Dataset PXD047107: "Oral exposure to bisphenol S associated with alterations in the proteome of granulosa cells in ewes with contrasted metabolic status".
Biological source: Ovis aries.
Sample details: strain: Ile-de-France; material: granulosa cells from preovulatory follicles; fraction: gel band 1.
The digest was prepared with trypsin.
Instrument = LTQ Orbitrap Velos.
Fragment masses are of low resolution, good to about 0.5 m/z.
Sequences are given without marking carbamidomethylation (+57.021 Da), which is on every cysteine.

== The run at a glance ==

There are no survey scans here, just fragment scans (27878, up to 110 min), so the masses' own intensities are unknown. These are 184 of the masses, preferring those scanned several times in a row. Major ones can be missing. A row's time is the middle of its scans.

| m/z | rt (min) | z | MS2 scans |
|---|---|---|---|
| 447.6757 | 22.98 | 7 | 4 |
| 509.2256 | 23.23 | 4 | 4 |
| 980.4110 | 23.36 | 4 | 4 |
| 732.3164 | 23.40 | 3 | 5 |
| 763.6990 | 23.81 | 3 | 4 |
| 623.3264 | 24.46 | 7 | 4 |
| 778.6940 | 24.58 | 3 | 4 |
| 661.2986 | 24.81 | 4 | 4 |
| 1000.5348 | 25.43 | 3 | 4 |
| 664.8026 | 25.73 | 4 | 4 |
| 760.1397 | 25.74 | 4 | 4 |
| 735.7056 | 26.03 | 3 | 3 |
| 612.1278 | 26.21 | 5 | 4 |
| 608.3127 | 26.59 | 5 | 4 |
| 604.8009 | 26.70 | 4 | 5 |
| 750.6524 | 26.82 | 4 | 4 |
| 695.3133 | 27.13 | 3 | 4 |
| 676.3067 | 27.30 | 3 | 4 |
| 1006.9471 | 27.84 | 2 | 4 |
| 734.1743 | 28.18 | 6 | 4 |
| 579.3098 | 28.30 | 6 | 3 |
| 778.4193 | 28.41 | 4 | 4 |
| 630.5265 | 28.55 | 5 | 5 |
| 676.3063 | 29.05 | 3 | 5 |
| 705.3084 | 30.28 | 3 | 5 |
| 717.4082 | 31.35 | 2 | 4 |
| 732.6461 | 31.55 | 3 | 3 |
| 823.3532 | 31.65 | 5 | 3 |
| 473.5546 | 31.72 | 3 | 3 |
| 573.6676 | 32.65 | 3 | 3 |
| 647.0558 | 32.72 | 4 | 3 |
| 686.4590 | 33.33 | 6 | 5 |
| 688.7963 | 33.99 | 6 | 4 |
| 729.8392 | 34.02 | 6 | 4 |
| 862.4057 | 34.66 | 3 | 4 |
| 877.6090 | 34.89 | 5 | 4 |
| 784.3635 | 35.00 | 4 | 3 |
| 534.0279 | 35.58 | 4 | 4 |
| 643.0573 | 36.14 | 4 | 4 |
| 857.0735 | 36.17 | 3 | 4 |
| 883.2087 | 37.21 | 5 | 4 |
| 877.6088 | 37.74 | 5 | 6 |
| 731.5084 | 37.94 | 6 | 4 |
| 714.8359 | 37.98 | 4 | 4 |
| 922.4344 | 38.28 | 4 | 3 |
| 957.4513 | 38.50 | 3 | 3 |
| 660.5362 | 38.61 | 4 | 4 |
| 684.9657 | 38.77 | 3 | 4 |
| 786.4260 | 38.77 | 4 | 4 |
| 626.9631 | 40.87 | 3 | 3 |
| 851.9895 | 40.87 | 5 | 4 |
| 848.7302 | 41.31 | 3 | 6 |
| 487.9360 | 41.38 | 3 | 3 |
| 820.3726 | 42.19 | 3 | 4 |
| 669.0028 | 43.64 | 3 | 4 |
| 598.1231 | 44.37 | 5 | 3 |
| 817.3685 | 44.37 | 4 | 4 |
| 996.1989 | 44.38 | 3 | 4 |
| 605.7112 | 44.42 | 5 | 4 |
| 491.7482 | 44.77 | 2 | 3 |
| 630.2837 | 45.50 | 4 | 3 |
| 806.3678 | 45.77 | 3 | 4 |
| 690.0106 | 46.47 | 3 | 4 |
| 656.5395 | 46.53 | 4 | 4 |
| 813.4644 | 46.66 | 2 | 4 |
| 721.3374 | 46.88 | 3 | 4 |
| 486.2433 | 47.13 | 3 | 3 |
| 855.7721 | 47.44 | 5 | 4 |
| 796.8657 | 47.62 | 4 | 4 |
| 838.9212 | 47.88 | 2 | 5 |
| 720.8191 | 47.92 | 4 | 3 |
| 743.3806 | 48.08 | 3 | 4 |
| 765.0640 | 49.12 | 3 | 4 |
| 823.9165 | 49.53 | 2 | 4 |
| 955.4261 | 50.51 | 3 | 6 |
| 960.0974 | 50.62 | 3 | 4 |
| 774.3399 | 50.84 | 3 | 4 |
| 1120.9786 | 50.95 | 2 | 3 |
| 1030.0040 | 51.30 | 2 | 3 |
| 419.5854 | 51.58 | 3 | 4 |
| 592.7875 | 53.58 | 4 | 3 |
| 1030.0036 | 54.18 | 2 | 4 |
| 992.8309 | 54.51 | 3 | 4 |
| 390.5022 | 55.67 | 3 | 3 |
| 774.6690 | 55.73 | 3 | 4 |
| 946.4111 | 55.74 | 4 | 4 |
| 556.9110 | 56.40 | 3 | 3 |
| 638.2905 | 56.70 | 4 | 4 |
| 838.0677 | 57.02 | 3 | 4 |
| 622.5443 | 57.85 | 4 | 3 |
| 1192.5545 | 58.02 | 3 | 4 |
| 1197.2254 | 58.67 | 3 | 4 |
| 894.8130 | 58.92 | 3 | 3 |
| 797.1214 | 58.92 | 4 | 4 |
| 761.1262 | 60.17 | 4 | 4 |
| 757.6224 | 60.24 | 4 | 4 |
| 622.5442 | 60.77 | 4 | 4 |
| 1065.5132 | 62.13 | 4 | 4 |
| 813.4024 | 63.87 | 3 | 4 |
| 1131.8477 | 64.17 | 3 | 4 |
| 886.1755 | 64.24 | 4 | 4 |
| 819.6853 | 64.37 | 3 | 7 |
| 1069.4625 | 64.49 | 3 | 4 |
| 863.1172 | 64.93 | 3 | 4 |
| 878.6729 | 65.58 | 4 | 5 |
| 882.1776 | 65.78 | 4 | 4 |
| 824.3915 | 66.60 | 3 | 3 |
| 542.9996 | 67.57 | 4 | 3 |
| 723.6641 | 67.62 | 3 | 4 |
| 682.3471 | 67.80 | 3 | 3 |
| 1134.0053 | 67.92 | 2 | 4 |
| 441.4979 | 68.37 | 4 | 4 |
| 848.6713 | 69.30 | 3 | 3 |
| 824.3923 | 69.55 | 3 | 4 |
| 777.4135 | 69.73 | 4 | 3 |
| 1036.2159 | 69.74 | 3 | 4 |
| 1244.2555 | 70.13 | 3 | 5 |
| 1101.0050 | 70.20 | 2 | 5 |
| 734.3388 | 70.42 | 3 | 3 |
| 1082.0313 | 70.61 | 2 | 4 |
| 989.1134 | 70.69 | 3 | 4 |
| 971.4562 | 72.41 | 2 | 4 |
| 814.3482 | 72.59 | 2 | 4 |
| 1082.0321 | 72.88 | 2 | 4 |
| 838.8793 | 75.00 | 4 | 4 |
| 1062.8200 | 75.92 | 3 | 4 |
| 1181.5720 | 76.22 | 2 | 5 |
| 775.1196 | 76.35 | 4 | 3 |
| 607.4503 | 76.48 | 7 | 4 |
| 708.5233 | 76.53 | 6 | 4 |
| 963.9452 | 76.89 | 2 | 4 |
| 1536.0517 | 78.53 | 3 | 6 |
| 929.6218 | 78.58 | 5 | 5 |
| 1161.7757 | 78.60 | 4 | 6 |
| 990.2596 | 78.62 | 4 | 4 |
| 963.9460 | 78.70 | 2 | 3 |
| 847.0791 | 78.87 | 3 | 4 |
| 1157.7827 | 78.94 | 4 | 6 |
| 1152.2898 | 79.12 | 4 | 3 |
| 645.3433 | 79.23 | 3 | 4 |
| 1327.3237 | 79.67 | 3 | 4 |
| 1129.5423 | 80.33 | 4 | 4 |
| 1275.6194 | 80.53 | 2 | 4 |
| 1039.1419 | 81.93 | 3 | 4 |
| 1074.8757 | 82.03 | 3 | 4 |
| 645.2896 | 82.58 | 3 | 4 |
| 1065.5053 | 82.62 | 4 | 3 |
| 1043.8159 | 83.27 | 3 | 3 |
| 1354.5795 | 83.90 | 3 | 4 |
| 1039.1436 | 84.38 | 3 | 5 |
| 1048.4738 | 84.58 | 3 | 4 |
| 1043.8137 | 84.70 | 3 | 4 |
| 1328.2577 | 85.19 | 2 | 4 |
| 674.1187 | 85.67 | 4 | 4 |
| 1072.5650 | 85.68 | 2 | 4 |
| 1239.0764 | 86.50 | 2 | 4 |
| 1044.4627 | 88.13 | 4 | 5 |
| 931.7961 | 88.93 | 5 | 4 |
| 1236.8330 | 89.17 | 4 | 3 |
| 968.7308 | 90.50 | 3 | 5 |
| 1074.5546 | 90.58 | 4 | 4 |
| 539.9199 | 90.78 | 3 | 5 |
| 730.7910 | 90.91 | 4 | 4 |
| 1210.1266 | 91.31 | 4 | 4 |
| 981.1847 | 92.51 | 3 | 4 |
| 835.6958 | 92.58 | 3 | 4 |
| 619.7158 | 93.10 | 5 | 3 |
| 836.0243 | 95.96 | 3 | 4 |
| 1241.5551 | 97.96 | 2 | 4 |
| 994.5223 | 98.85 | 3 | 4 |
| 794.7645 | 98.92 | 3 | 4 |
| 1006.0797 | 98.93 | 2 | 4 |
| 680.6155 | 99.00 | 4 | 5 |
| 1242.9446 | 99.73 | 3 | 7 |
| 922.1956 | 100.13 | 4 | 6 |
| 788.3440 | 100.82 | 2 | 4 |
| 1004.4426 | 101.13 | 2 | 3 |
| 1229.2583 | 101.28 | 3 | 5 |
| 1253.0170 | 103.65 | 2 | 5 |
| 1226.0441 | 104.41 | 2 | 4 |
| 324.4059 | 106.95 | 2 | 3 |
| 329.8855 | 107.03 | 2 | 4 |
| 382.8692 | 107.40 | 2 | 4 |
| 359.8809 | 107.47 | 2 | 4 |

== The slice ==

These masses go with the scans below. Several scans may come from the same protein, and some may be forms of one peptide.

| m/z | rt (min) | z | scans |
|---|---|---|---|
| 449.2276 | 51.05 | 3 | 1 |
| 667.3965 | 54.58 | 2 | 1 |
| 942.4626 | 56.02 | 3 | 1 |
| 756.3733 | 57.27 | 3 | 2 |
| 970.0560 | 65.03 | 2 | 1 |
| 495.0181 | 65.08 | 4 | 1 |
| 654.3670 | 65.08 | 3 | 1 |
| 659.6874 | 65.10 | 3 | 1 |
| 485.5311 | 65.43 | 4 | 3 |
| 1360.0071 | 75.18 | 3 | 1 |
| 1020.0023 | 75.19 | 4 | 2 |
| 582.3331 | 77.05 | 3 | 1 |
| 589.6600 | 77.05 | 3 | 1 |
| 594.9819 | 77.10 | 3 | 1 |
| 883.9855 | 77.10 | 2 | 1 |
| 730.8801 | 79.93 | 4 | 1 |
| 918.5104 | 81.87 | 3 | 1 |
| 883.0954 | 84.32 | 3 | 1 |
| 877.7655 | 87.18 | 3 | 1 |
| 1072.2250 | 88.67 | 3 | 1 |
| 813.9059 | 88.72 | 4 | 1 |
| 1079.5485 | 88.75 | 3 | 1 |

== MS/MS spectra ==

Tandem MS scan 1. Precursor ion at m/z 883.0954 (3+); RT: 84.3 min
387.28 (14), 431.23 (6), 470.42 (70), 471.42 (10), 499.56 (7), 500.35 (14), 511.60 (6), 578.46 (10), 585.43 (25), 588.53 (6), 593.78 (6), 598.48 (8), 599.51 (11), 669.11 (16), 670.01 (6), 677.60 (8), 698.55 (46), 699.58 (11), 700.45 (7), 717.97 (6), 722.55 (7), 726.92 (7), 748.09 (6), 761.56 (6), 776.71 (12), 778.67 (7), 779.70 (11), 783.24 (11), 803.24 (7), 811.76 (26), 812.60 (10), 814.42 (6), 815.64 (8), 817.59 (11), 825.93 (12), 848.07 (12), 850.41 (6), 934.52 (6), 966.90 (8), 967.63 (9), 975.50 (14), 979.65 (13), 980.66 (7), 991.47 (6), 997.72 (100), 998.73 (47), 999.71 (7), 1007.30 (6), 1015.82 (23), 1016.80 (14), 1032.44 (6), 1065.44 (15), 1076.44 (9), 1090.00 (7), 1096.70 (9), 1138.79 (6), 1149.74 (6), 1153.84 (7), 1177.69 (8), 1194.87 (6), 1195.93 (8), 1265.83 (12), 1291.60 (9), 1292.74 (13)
Peak assignments:
y4	470.42
y4 iso1	471.42
y9++	499.56
y5	585.43
y16+++	599.51
y6	698.55
y6 iso1	699.58
b13++	748.09
b14++	776.71
y7	811.76
y7 iso1	812.60
b15++	825.93
b18++	975.50
y9-H2O	979.65
y9	997.72
y9 iso1	998.73
y20++	1076.44
y10	1096.70
y21++	1149.74
y11	1153.84
b22++	1194.87
Best candidate: YDAM(+15.99)ALGNHEFDNGVEGLIDPLLK
Reliability: 90%
Protein: 5'-nucleotidase ecto (NT5E, A0AC11AXC4)

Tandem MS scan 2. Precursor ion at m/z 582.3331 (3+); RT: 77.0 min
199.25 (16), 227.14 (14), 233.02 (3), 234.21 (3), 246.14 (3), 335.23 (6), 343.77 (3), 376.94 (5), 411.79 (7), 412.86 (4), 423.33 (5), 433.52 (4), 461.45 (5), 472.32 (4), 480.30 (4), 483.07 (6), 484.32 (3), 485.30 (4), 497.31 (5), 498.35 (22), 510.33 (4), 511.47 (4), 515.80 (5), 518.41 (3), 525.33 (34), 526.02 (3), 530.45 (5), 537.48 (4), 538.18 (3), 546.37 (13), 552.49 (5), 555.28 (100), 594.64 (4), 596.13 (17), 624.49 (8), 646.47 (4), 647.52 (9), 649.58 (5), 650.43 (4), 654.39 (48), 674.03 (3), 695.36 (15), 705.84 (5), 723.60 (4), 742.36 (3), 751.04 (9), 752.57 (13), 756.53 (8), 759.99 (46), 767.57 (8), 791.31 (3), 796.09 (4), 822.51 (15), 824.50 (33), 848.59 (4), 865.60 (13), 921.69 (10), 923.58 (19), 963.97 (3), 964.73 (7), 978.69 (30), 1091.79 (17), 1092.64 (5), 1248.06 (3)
Peak assignments:
a2	199.25
b2	227.14
y2	234.21
y3	335.23
b8++	411.79
b4	423.33
b9++	461.45
y4	498.35
b11++	546.37
y5	555.28
b12++	596.13
y6	654.39
b7	723.60
y15-H2O++	751.04
b15++	756.53
y15++	759.99
y7	767.57
b8	822.51
y8	824.50
b9	921.69
y9	923.58
b10	978.69
b11	1091.79
b11 iso1	1092.64
Best candidate: ILPVGNEVVGIVGYTSK
Reliability: 99%
Protein: 5'-nucleotidase ecto (NT5E, A0AC11AXC4)

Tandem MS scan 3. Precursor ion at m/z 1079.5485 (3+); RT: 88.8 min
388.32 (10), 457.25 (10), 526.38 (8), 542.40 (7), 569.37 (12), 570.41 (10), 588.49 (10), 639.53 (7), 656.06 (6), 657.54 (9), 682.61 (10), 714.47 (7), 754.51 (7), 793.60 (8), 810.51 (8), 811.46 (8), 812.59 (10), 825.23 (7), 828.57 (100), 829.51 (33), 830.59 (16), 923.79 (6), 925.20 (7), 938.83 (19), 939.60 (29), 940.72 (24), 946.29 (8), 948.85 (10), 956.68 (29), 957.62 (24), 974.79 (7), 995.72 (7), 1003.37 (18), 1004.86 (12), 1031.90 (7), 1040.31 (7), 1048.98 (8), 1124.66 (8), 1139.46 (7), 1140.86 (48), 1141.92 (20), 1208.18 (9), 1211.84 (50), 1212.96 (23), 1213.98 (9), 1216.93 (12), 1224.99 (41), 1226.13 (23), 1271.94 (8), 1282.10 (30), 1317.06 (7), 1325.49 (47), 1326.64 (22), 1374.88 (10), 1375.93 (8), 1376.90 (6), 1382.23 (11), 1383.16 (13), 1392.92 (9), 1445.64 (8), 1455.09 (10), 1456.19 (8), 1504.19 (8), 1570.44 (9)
Peak assignments:
y3	388.32
b4-H2O	457.25
b5	588.49
b6-H2O	657.54
y6-NH3	714.47
y7-H2O	810.51
y7	828.57
y7 iso1	829.51
y16-H2O++	925.20
y8-NH3	939.60
y8	956.68
y17-H2O++	974.79
b18-H2O++	1004.86
b19++	1048.98
y10	1140.86
y10 iso1	1141.92
y11	1211.84
y11 iso1	1212.96
y22++	1224.99
b12	1271.94
y23++	1282.10
y24++	1325.49
y27++	1504.19
Best candidate: ETPFLSNPGTNLVFEDEIAALQPEVDKLK, carrying a sodium ion in place of a proton (+21.982 Da) at an undetermined site
Reliability: 40%
Protein: 5'-nucleotidase ecto (NT5E, A0AC11AXC4), if the peptide is right

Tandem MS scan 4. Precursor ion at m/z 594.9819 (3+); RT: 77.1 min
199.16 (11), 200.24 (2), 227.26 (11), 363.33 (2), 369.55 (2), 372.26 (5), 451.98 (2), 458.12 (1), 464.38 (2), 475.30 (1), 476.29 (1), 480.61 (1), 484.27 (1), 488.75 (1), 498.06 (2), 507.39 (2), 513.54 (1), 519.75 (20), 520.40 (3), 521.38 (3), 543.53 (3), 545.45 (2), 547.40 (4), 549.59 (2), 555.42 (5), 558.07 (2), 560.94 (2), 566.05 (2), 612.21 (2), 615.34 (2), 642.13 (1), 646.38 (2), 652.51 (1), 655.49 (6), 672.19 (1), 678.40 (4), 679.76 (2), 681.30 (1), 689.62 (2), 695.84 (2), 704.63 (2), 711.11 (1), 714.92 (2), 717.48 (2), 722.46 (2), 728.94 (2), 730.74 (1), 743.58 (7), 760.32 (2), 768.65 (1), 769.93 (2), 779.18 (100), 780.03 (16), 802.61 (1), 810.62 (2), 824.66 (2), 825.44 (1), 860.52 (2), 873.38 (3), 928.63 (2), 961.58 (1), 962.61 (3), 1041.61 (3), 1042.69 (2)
Against scan 2, the neutral mass is about 37.95 Da heavier. Recurring here: that scan's b2 and y5. Shifted by that mass, divided by the ion's charge: that scan's y15++ to 779.18.
Peak assignments:
a2	199.16
b2	227.26
y5	555.42
y15++	779.18
Best candidate: ILPVGNEVVGIVGYTSK and a calcium ion in place of two protons (+37.947 Da), position not fixed by the fragments
Reliability: 90%
Protein: 5'-nucleotidase ecto (NT5E, A0AC11AXC4)

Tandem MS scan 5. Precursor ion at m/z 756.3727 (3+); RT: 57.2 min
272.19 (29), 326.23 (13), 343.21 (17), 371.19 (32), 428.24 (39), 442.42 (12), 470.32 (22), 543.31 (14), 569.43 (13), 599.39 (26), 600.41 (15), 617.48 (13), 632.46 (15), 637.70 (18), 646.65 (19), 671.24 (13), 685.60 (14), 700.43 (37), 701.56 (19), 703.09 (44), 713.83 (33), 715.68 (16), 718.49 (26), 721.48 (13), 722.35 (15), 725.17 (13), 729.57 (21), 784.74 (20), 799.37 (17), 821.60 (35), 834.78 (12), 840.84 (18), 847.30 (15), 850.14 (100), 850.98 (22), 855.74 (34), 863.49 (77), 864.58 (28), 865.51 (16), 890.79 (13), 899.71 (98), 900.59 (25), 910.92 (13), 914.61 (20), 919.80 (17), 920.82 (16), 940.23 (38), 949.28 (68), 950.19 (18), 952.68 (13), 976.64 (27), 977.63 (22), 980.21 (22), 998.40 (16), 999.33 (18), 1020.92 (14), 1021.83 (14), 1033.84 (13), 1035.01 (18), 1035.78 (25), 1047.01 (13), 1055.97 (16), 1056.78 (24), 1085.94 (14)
Peak assignments: no ion series assigned
Best candidate: unidentified

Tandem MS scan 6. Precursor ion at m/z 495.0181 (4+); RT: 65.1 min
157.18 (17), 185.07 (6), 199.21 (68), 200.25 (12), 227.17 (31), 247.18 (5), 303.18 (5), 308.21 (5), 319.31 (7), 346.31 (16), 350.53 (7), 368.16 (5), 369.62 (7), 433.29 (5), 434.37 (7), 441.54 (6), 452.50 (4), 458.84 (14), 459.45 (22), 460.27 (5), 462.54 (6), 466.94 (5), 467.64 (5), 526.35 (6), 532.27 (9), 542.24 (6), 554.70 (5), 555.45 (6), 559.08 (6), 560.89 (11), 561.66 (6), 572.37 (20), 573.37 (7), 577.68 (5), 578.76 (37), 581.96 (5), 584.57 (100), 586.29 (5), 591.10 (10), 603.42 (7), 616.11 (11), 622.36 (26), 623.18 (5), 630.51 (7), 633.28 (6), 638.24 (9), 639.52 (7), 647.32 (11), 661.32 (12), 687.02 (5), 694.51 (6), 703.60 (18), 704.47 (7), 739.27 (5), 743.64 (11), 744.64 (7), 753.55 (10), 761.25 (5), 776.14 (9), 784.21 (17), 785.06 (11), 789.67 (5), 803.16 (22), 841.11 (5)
Peak assignments:
a2	199.21
b2	227.17
y3	346.31
y4	459.45
y4 iso1	460.27
b10++ or y9-H2O++	532.27
y15+++	560.89
y5	572.37
y5 iso1	573.37
b11++	581.96
y16+++	584.57
y17+++	622.36
b12++	639.52
y12++	687.02
b13++	703.60
y14++	784.21
Best candidate: IIALGHSGFEVDKLIAQK plus a calcium ion in place of two protons (+37.947 Da), site not determined
Reliability: 90%
Protein: 5'-nucleotidase ecto (NT5E, A0AC11AXC4)

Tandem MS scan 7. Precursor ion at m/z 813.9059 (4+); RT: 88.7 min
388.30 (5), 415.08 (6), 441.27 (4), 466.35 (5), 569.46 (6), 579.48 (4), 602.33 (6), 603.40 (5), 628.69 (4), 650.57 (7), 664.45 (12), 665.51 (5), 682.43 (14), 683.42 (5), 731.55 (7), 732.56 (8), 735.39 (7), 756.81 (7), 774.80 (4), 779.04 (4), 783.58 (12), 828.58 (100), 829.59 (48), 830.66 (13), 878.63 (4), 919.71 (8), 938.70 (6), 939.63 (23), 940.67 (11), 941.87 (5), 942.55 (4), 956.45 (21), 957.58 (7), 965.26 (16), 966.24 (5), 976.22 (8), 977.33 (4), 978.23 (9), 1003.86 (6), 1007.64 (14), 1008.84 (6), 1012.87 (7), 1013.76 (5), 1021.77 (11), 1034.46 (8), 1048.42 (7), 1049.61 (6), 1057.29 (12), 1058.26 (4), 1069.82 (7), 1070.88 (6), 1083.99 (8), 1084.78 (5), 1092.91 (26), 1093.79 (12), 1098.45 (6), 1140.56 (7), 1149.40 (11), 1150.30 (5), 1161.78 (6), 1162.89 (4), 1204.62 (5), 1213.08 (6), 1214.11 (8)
Peak assignments:
y3	388.30
y5	602.33
y6	731.55
y7	828.58
y7 iso1	829.59
y8-H2O	938.70
y8-NH3	939.63
y8-NH3 iso1	940.67
b17++	965.26
b18++	1021.77
b19++	1057.29
y9	1069.82
y9 iso1	1070.88
b20++	1092.91
b21++	1149.40
Best candidate: ETPFLSNPGTNLVFEDEIAALQPEVDKLK with a calcium ion in place of two protons (+37.947 Da) (unlocalised)
Reliability: 40%
Protein: 5'-nucleotidase ecto (NT5E, A0AC11AXC4), if the peptide is right

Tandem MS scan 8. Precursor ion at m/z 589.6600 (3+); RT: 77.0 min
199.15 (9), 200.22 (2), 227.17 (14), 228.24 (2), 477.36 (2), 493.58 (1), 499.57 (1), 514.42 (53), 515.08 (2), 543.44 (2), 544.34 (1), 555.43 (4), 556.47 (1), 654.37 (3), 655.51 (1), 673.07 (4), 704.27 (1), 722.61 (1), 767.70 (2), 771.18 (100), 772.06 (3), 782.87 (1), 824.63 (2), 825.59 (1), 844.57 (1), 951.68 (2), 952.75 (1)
Relative to scan 2, this peptide measures about 21.98 Da heavier. Recurring here: scan 2's b2, y5 and y6. Shifted by that mass, divided by the ion's charge: that scan's b8 to 844.57, y15++ to 771.18.
Peak assignments:
a2	199.15
b2	227.17
y5	555.43
y5 iso1	556.47
y6	654.37
y6 iso1	655.51
y13++	673.07
y15++	771.18
b8	844.57
Best candidate: ILPVGNEVVGIVGYTSK with a sodium ion in place of a proton (+21.982 Da); the site is not settled
Reliability: 90%
Protein: 5'-nucleotidase ecto (NT5E, A0AC11AXC4)

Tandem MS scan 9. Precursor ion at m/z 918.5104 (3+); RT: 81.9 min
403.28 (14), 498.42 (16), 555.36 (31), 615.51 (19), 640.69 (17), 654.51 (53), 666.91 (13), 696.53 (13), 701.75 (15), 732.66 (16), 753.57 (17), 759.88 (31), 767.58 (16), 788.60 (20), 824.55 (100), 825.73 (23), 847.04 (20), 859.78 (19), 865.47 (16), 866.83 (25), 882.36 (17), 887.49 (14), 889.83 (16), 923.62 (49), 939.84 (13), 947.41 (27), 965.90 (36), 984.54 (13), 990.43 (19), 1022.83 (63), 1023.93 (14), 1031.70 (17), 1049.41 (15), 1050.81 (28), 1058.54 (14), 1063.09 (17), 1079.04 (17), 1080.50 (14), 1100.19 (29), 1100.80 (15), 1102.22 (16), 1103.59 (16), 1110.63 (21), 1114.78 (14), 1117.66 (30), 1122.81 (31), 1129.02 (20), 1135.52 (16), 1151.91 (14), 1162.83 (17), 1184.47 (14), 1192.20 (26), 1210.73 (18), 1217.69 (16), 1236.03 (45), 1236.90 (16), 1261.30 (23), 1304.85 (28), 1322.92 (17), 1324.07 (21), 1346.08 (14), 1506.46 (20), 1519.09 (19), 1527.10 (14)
Compared with scan 2, this peptide measures about 1008.53 Da heavier. Recurring here: that scan's y4, y5, y6, y7, y8, y9 and y15++. Moved by the same mass, divided by the ion's charge: that scan's b2 to 1236.03 (b11 here), b9++ to 965.90 (b18++ here), b11++ to 1050.81 (b20++ here), b12++ to 1100.19 (b21++ here).
Peak assignments:
y4	498.42
y5	555.36
y6	654.51
y15++	759.88
y7	767.58
y8	824.55
y8 iso1	825.73
b16++	866.83
y9	923.62
b18++	965.90
y10	1022.83
y10 iso1	1023.93
b20++	1050.81
b21++	1100.19
y21++	1110.63
b10	1122.81
b22++	1129.02
y11	1151.91
y22++	1192.20
b11	1236.03
b11 iso1	1236.90
y13	1322.92
y15	1519.09
Best candidate: ISGLYSPYKILPVGNEVVGIVGYTSK
Reliability: 99%
Protein: 5'-nucleotidase ecto (NT5E, A0AC11AXC4)

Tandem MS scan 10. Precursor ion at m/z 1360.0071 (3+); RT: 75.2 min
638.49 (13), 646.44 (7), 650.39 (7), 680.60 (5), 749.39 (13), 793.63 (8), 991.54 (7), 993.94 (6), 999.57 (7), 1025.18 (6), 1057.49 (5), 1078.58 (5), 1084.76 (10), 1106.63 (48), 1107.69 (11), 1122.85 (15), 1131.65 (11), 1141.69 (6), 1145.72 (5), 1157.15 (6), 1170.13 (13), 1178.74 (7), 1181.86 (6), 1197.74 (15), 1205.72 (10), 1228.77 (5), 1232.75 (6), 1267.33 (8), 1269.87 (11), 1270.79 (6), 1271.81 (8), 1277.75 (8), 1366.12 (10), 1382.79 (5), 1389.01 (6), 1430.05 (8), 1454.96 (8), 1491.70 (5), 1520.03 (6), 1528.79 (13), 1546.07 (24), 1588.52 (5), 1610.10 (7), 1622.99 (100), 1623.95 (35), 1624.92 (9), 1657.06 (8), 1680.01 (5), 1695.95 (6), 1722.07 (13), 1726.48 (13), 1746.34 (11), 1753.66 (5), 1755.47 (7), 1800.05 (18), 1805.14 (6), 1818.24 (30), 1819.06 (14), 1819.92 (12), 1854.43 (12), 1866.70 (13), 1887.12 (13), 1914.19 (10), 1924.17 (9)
Peak assignments:
y6	650.39
y7	749.39
y10	1106.63
y10 iso1	1107.69
b12	1122.85
b24++	1228.77
y24++	1267.33
y11 or b13	1269.87
b14	1382.79
y13	1454.96
b15	1546.07
y15	1622.99
y15 iso1	1623.95
y16	1722.07
y33++	1755.47
b35-H2O++	1800.05
y34++	1805.14
y35++	1854.43
b36++	1866.70
b37++	1924.17
Best candidate: GVDVVVGGHSNTFLYTGN(+0.98)PPSKEVPAGQYPFIVTSDDGR
Reliability: 30%
Alternatives: GVDVVVGGHSNTFLYTGNPPSKEVPAGQYPFIVTSDDGR picked at isotope +1, 25%; GVDVVVGGHSN(+0.98)TFLYTGNPPSKEVPAGQYPFIVTSDDGR, 20%
Protein: 5'-nucleotidase ecto (NT5E, A0AC11AXC4), if the peptide is right

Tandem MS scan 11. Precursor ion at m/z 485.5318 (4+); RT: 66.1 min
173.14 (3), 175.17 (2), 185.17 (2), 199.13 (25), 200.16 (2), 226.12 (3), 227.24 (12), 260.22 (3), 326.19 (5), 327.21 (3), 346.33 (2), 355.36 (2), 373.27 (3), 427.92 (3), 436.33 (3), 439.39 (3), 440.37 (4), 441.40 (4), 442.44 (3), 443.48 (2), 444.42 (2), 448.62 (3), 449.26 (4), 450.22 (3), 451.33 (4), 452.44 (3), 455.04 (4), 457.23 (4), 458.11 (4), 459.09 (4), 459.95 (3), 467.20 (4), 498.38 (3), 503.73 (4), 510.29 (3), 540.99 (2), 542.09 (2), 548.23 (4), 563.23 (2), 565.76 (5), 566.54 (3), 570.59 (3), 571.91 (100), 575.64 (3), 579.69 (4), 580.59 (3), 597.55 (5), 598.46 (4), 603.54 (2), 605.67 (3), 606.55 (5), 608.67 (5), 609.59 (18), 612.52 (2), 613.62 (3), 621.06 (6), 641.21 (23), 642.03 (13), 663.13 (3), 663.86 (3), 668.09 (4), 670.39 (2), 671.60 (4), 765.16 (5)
Against scan 6, this peptide measures about 37.95 Da lighter. Recurring here: scan 6's b2 and y4. Moved by the same mass, divided by the ion's charge: that scan's y17+++ to 609.59.
Peak assignments:
a2	199.13
b2	227.24
y4	459.09
y16+++ or y5	571.91
y17+++	609.59
Best candidate: IIALGHSGFEVDKLIAQK
Reliability: 95%
Protein: 5'-nucleotidase ecto (NT5E, A0AC11AXC4)

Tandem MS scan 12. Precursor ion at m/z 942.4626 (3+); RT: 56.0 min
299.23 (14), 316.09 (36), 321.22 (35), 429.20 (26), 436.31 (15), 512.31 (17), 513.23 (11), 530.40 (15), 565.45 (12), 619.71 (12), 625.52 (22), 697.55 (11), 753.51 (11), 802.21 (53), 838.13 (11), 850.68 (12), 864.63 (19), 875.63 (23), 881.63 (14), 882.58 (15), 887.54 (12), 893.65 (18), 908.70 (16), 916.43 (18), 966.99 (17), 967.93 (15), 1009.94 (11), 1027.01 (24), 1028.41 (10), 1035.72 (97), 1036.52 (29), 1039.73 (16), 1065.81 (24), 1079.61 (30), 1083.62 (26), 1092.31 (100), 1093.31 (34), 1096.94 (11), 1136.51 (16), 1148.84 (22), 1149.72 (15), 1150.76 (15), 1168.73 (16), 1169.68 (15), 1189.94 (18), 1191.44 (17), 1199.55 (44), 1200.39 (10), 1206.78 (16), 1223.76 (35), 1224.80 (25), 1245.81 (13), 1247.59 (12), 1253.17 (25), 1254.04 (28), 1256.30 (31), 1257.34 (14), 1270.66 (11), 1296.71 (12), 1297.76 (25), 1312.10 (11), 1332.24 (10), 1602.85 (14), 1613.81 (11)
Peak assignments:
b2	316.09
y3	321.22
b3	429.20
y4	436.31
b4-H2O	512.31
b4	530.40
y5	565.45
y7	753.51
y14++	802.21
y8	881.63
b7	893.65
b15++	908.70
y16++	916.43
y17++	966.99
y18++	1035.72
y19++	1092.31
y20++	1148.84
y21++	1199.55
b10	1223.76
b10 iso1	1224.80
b21++	1253.17
b22++	1296.71
y14	1602.85
Best candidate: WELTILHTNDVHSRLEQTSEDSSK
Reliability: 99%
Protein: 5'-nucleotidase ecto (NT5E, A0AC11AXC4)

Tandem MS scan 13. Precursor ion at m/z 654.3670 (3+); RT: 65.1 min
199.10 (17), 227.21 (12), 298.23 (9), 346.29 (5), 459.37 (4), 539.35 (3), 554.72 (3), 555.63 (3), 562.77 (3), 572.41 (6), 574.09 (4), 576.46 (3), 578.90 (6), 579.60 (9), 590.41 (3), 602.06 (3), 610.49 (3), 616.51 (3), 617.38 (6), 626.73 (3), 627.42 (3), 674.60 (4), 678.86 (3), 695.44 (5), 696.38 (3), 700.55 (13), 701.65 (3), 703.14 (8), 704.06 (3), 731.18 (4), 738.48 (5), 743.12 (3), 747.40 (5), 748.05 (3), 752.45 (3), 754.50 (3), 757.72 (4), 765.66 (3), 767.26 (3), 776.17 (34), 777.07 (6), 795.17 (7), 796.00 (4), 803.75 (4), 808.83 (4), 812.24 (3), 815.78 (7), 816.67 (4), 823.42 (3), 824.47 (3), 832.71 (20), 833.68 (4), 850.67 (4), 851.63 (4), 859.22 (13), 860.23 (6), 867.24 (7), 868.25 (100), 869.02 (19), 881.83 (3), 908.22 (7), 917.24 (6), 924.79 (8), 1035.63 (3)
Compared with scan 6, the neutral mass is about 15.96 Da lighter. Shared peaks include that scan's b2, y3, y4 and y5. Shifted by that mass, divided by the ion's charge: scan 6's b13++ to 695.44, y14++ to 776.17.
Peak assignments:
a2	199.10
b2	227.21
b3	298.23
y3	346.29
y4	459.37
y5	572.41
b13++	695.44
y6	700.55
y6 iso1	701.65
y13++	747.40
y14++	776.17
y15++	832.71
y16-H2O++	859.22
y16++	868.25
y17++	924.79
Best candidate: IIALGHSGFEVDKLIAQK with a sodium ion in place of a proton (+21.982 Da) (unlocalised)
Reliability: 90%
Protein: 5'-nucleotidase ecto (NT5E, A0AC11AXC4)

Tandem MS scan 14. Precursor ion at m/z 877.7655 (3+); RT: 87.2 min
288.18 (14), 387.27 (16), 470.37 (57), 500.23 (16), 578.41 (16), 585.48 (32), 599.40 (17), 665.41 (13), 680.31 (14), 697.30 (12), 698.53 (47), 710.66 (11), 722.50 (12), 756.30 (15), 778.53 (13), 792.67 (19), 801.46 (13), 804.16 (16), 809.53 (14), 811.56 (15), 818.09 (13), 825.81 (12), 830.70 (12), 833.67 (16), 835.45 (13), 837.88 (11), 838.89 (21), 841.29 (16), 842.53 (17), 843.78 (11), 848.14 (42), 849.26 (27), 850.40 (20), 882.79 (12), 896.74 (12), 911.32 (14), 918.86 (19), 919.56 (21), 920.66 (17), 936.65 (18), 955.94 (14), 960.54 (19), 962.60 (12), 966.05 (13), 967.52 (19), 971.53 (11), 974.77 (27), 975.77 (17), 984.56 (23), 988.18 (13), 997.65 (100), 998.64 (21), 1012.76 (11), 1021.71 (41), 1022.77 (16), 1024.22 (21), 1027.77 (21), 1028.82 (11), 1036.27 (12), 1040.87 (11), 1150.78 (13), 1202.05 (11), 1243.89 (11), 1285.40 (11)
Against scan 1, the neutral mass is about 15.99 Da lighter. The peaks in common include scan 1's y4, y5, y6, y7 and y9. Moved by the same mass, divided by the ion's charge: scan 1's b15++ to 818.09, b18++ to 967.52.
Peak assignments:
y4	470.37
y5	585.48
b6	665.41
y6	698.53
b7	722.50
y7	811.56
b15++	818.09
b16++	882.79
b17++	911.32
y17++	955.94
b18++	967.52
y9	997.65
y9 iso1	998.64
b19++	1024.22
y19++	1040.87
Best candidate: YDAMALGNHEFDNGVEGLIDPLLK
Reliability: 90%
Protein: 5'-nucleotidase ecto (NT5E, A0AC11AXC4)

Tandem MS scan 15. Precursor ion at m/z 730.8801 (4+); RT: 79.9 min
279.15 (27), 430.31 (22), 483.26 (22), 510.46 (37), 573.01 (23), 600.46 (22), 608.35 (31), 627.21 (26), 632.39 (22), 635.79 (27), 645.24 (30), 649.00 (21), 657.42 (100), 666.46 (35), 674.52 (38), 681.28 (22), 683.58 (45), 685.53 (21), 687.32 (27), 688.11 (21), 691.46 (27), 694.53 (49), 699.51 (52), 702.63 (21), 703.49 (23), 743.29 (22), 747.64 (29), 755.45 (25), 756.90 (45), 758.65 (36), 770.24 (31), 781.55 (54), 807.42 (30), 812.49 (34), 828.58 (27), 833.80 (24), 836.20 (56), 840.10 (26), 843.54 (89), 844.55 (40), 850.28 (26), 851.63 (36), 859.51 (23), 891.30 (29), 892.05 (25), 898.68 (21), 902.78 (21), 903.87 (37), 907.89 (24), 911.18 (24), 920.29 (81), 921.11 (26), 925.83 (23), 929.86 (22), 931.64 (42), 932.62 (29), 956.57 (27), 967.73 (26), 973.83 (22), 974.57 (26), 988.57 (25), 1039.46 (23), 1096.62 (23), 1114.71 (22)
Peak assignments:
y4	510.46
b10++	573.01
b11++	608.35
y5	657.42
b13-H2O++	685.53
b13++	694.53
y11++	703.49
b14++	758.65
b15++	840.10
y6	843.54
y6 iso1	844.55
b8-H2O or y23+++	898.68
b16++	903.87
b24+++	925.83
y7	956.57
y9-H2O	1096.62
y9	1114.71
Best candidate: RAEPHVLLLDAGDQYQGTIWFTVYK
Reliability: 99%
Protein: 5'-nucleotidase ecto (NT5E, A0AC11AXC4)

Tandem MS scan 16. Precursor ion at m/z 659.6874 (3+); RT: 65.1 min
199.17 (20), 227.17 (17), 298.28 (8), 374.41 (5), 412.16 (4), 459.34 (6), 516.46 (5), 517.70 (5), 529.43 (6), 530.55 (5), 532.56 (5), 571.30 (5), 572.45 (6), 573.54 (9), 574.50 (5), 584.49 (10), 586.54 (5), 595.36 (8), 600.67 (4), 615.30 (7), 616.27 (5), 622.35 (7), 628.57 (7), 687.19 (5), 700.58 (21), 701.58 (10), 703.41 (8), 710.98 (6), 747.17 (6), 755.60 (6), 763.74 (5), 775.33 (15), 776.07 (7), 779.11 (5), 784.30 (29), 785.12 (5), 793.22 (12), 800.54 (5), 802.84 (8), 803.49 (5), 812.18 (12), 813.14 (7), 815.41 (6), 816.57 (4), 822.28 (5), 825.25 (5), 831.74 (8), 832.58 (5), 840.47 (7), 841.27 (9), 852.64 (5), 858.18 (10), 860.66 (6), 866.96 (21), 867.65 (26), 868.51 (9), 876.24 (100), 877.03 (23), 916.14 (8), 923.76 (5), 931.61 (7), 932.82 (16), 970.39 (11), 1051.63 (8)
Same neutral mass as scan 6, at another charge and at about the same time. Shared peaks include scan 6's b2, b13++, y4, y5, y14++ and y16+++.
Peak assignments:
a2	199.17
b2	227.17
b3	298.28
y4	459.34
y5	572.45
y16+++	584.49
y6	700.58
y6 iso1	701.58
b13++	703.41
y13++	755.60
y14++	784.30
y7	815.41
y15++	840.47
y16-H2O++	866.96
y16++	876.24
b17++	916.14
y17++	932.82
Best candidate: IIALGHSGFEVDKLIAQK and a calcium ion in place of two protons (+37.947 Da), position not fixed by the fragments
Reliability: 90%
Protein: 5'-nucleotidase ecto (NT5E, A0AC11AXC4)

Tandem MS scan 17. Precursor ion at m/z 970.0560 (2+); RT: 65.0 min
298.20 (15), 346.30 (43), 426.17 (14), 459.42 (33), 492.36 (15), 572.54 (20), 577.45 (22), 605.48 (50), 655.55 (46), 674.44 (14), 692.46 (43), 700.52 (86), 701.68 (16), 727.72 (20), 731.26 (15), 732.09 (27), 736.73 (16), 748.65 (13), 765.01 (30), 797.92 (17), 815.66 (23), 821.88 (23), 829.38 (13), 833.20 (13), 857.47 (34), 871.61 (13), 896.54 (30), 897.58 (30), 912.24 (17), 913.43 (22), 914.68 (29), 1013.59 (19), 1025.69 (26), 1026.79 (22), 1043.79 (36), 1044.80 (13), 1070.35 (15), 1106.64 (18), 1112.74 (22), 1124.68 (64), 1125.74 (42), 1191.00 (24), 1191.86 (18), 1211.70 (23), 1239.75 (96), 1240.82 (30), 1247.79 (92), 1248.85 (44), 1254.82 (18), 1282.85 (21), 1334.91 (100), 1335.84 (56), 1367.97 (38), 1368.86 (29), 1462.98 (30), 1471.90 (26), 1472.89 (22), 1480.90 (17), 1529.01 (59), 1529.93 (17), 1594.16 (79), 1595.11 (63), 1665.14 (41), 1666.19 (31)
Against scan 13, the neutral mass is about 21.98 Da lighter. Shared peaks include scan 13's b3, y3, y4, y5 and y6. Shifted by that mass, divided by the ion's charge: scan 13's y13++ to 736.73, y14++ to 765.01, y15++ to 821.88.
Peak assignments:
b3	298.20
y3	346.30
y4	459.42
y5	572.54
a6	577.45
b6	605.48
b7-H2O	674.44
b7	692.46
y6	700.52
y6 iso1	701.68
y13-H2O++	727.72
y13++	736.73
y14++	765.01
y7	815.66
y15++	821.88
b16++	833.20
b9	896.54
y8	914.68
b10	1025.69
y9	1043.79
y9 iso1	1044.80
b11-H2O	1106.64
b11	1124.68
b11 iso1	1125.74
y10	1191.00
y10 iso1	1191.86
a12	1211.70
b12	1239.75
b12 iso1	1240.82
y11	1247.79
y11 iso1	1248.85
y12	1334.91
y12 iso1	1335.84
b13	1367.97
b13 iso1	1368.86
b14-H2O	1462.98
y13	1471.90
y13 iso1	1472.89
b14	1480.90
y14	1529.01
y14 iso1	1529.93
b15	1594.16
b15 iso1	1595.11
b16	1665.14
b16 iso1	1666.19
Best candidate: IIALGHSGFEVDKLIAQK
Reliability: 99%
Protein: 5'-nucleotidase ecto (NT5E, A0AC11AXC4)

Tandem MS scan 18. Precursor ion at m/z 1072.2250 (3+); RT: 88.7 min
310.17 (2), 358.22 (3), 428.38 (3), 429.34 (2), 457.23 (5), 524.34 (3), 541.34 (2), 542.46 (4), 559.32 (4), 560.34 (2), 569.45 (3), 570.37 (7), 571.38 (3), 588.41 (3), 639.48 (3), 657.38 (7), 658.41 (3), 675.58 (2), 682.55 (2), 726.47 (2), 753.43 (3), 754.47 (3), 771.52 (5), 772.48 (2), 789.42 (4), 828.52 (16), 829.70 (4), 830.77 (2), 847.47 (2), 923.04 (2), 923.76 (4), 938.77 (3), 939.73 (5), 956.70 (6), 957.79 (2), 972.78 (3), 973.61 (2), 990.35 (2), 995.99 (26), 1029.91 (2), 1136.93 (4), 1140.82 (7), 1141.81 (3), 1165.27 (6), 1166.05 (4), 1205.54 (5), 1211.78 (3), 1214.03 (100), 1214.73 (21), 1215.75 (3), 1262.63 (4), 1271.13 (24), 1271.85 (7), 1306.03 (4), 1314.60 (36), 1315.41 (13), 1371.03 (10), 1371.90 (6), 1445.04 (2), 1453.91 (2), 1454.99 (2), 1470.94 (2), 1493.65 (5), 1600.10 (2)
Peak assignments:
b5-H2O	570.37
b5-H2O iso1	571.38
b5	588.41
b6-H2O	657.38
b6-H2O iso1	658.41
b6	675.58
b7	789.42
y7	828.52
y7 iso1	829.70
y8-NH3	939.73
y8	956.70
y8 iso1	957.79
y17++	972.78
y27+++	995.99
y20++	1136.93
y10	1140.82
y10 iso1	1141.81
y21++	1165.27
y11	1211.78
y22++	1214.03
y23++	1271.13
b12	1271.85
y24++	1314.60
y25++ or b13	1371.03
y13	1453.91
y13 iso1	1454.99
Best candidate: ETPFLSNPGTNLVFEDEIAALQPEVDKLK
Reliability: 90%
Protein: 5'-nucleotidase ecto (NT5E, A0AC11AXC4)

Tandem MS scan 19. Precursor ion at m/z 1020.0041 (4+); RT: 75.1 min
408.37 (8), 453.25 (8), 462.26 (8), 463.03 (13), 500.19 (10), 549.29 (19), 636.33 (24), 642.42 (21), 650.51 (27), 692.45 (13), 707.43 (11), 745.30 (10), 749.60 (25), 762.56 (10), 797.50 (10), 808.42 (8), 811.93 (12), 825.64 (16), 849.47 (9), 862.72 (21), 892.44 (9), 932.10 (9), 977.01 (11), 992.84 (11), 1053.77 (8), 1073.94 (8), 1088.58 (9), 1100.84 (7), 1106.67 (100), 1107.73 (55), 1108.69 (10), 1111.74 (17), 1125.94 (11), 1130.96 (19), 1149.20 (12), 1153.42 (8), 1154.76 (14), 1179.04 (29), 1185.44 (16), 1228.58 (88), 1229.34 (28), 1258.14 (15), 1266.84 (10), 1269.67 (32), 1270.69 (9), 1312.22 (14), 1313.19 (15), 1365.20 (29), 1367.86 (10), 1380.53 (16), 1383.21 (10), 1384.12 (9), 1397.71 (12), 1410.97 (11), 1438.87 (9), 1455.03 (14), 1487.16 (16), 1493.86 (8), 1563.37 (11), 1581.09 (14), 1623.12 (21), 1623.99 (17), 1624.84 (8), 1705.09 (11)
Peak assignments:
y4	462.26
y5	549.29
y6	650.51
y7	749.60
y8	862.72
y10	1106.67
y10 iso1	1107.73
y21++	1130.96
b23++ or y22-H2O++	1179.04
b24++	1228.58
y24++	1266.84
y12	1397.71
y13	1455.03
y15	1623.12
y15 iso1	1623.99
y16-NH3	1705.09
Best candidate: GVDVVVGGHSNTFLYTGNPPSKEVPAGQYPFIVTSDDGR
Reliability: 90%
Protein: 5'-nucleotidase ecto (NT5E, A0AC11AXC4)

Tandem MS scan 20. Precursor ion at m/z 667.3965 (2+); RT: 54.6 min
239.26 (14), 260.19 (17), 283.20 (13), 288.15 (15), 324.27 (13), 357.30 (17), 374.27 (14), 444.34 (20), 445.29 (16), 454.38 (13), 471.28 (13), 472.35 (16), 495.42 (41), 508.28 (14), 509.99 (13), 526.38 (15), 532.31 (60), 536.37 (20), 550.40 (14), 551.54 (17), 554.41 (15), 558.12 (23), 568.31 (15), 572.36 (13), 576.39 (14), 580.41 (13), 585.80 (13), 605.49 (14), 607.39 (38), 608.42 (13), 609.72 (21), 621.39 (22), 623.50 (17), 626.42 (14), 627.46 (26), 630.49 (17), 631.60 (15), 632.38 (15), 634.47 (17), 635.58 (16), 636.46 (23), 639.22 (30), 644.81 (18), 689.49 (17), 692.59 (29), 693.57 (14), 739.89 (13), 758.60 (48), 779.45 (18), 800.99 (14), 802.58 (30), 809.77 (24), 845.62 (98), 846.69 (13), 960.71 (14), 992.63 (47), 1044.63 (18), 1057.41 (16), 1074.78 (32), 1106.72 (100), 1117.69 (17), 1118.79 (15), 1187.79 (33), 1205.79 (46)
Peak assignments:
y2	260.19
b3-H2O	324.27
y3-NH3	357.30
y3	374.27
b4-H2O	471.28
b4-NH3	472.35
y5	532.31
b5	576.39
y6-H2O	627.46
b6	689.49
y7	758.60
b7	802.58
y8	845.62
y8 iso1	846.69
b9	960.71
y9	992.63
b10	1074.78
y10	1106.72
b11	1187.79
y11	1205.79
Best candidate: KVNFSILSANIK
Reliability: 99%
Protein: 5'-nucleotidase ecto (NT5E, A0AC11AXC4)

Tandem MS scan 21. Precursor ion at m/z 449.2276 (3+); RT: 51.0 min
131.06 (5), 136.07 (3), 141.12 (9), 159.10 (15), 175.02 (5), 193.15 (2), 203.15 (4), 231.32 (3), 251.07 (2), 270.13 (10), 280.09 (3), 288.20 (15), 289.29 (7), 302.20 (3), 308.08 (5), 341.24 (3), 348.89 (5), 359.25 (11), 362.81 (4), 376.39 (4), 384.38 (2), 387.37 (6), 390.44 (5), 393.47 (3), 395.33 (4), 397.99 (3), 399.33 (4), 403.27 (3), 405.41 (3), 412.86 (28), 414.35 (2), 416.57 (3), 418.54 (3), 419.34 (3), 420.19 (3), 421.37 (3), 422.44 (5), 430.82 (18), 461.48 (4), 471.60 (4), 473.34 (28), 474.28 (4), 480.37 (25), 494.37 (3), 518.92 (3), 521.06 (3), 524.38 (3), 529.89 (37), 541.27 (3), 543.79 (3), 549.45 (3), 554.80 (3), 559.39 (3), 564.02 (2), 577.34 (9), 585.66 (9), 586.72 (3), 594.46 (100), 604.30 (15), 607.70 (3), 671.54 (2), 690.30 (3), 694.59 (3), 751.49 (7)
Peak assignments:
a2	131.06
b2-H2O	141.12
b2	159.10
b3-H2O	270.13
y2	288.20
y3-H2O	341.24
y3	359.25
y4	473.34
y4 iso1	474.28
y8++	480.37
b10++ or y9++	529.89
b11-H2O++ or b6-H2O	577.34
y10++	594.46
y5	604.30
y6	751.49
Best candidate: GTEVAHFMNALR
Reliability: 99%
Protein: 5'-nucleotidase ecto (NT5E, A0AC11AXC4)

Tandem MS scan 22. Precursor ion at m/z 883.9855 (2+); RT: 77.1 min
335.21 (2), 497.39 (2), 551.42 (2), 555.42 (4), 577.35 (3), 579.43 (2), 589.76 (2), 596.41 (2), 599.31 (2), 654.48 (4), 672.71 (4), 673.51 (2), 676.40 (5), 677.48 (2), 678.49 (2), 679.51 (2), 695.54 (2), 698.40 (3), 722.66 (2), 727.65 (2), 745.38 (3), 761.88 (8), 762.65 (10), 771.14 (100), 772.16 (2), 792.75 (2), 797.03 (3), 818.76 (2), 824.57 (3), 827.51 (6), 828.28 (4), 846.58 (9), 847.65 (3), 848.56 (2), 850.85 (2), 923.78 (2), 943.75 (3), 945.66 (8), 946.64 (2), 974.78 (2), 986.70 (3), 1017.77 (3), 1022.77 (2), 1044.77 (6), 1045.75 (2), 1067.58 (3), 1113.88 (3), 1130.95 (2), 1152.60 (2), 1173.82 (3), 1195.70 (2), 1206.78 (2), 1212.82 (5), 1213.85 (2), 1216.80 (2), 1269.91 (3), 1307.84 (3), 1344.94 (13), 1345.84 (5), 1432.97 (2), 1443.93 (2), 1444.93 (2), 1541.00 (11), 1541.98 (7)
The same neutral mass as scan 8, in a different charge state and at about the same time. The peaks in common include scan 8's y5, y6 and y15++.
Peak assignments:
y5	555.42
b6-NH3	577.35
y6	654.48
y15++	771.14
y8	824.57
y9	923.78
b9	943.75
b11	1113.88
y11	1173.82
b12	1212.82
b12 iso1	1213.85
b13	1269.91
y13	1344.94
y13 iso1	1345.84
b14	1432.97
y15	1541.00
y15 iso1	1541.98
Best candidate: ILPVGNEVVGIVGYTSK and a sodium ion in place of a proton (+21.982 Da), position not fixed by the fragments
Reliability: 90%
Protein: 5'-nucleotidase ecto (NT5E, A0AC11AXC4)

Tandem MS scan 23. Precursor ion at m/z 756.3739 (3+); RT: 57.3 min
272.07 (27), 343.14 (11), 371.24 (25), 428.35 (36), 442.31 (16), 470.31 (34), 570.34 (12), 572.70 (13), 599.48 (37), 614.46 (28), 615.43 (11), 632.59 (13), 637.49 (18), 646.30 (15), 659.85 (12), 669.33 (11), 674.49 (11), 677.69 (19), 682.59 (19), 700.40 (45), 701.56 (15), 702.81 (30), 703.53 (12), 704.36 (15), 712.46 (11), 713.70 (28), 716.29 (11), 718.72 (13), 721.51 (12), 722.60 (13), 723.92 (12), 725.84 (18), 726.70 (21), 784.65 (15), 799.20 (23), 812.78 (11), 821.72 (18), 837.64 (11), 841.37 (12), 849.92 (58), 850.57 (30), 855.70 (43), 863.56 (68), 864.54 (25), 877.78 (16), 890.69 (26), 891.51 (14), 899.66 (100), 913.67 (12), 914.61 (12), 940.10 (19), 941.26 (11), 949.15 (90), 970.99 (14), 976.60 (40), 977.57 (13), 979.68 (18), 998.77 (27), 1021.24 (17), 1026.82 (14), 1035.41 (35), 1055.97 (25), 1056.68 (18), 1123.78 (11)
Peak assignments: no ion series assigned
Best candidate: unassigned

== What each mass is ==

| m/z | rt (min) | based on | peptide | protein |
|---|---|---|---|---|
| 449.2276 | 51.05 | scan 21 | GTEVAHFMNALR | NT5E |
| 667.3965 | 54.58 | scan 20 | KVNFSILSANIK | NT5E |
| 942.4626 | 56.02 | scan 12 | WELTILHTNDVHSRLEQTSEDSSK | NT5E |
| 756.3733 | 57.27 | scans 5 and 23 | unknown | - |
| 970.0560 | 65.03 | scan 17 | IIALGHSGFEVDKLIAQK | NT5E |
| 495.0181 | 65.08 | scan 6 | IIALGHSGFEVDKLIAQK with a calcium ion in place of two protons (+37.947 Da); the site is not settled | NT5E |
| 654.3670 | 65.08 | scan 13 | IIALGHSGFEVDKLIAQK with a sodium ion in place of a proton (+21.982 Da); the site is not settled | NT5E |
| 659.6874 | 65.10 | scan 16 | IIALGHSGFEVDKLIAQK, carrying a calcium ion in place of two protons (+37.947 Da) at an undetermined site | NT5E |
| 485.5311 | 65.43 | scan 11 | IIALGHSGFEVDKLIAQK | NT5E |
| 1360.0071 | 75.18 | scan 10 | GVDVVVGGHSNTFLYTGN(+0.98)PPSKEVPAGQYPFIVTSDDGR (only a guess) | NT5E, if the peptide is right |
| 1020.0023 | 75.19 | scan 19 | GVDVVVGGHSNTFLYTGNPPSKEVPAGQYPFIVTSDDGR | NT5E |
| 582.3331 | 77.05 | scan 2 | ILPVGNEVVGIVGYTSK | NT5E |
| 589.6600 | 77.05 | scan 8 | ILPVGNEVVGIVGYTSK, carrying a sodium ion in place of a proton (+21.982 Da) at an undetermined site | NT5E |
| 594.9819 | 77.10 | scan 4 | ILPVGNEVVGIVGYTSK with a calcium ion in place of two protons (+37.947 Da) (unlocalised) | NT5E |
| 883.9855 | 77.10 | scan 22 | ILPVGNEVVGIVGYTSK, carrying a sodium ion in place of a proton (+21.982 Da) at an undetermined site | NT5E |
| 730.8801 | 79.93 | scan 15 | RAEPHVLLLDAGDQYQGTIWFTVYK | NT5E |
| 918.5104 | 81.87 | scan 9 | ISGLYSPYKILPVGNEVVGIVGYTSK | NT5E |
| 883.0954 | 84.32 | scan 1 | YDAM(+15.99)ALGNHEFDNGVEGLIDPLLK | NT5E |
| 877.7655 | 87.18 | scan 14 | YDAMALGNHEFDNGVEGLIDPLLK | NT5E |
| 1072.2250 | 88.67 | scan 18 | ETPFLSNPGTNLVFEDEIAALQPEVDKLK | NT5E |
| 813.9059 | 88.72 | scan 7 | ETPFLSNPGTNLVFEDEIAALQPEVDKLK with a calcium ion in place of two protons (+37.947 Da); the site is not settled (only a guess) | NT5E, if the peptide is right |
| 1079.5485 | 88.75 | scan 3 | ETPFLSNPGTNLVFEDEIAALQPEVDKLK + a sodium ion in place of a proton (+21.982 Da) (site open) (only a guess) | NT5E, if the peptide is right |

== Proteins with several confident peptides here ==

- Scans 1, 2, 4, 6, 8, 9, 11, 12, 13, 14, 15, 16, 17, 18, 19, 20, 21 and 22: 10 peptides of 5'-nucleotidase ecto (NT5E, A0AC11AXC4). These scans cover residues 27-50, 73-145, 154-208, 215-232 and 235-273 of its 574 residues. Scans 3, 7 and 10 may belong here too.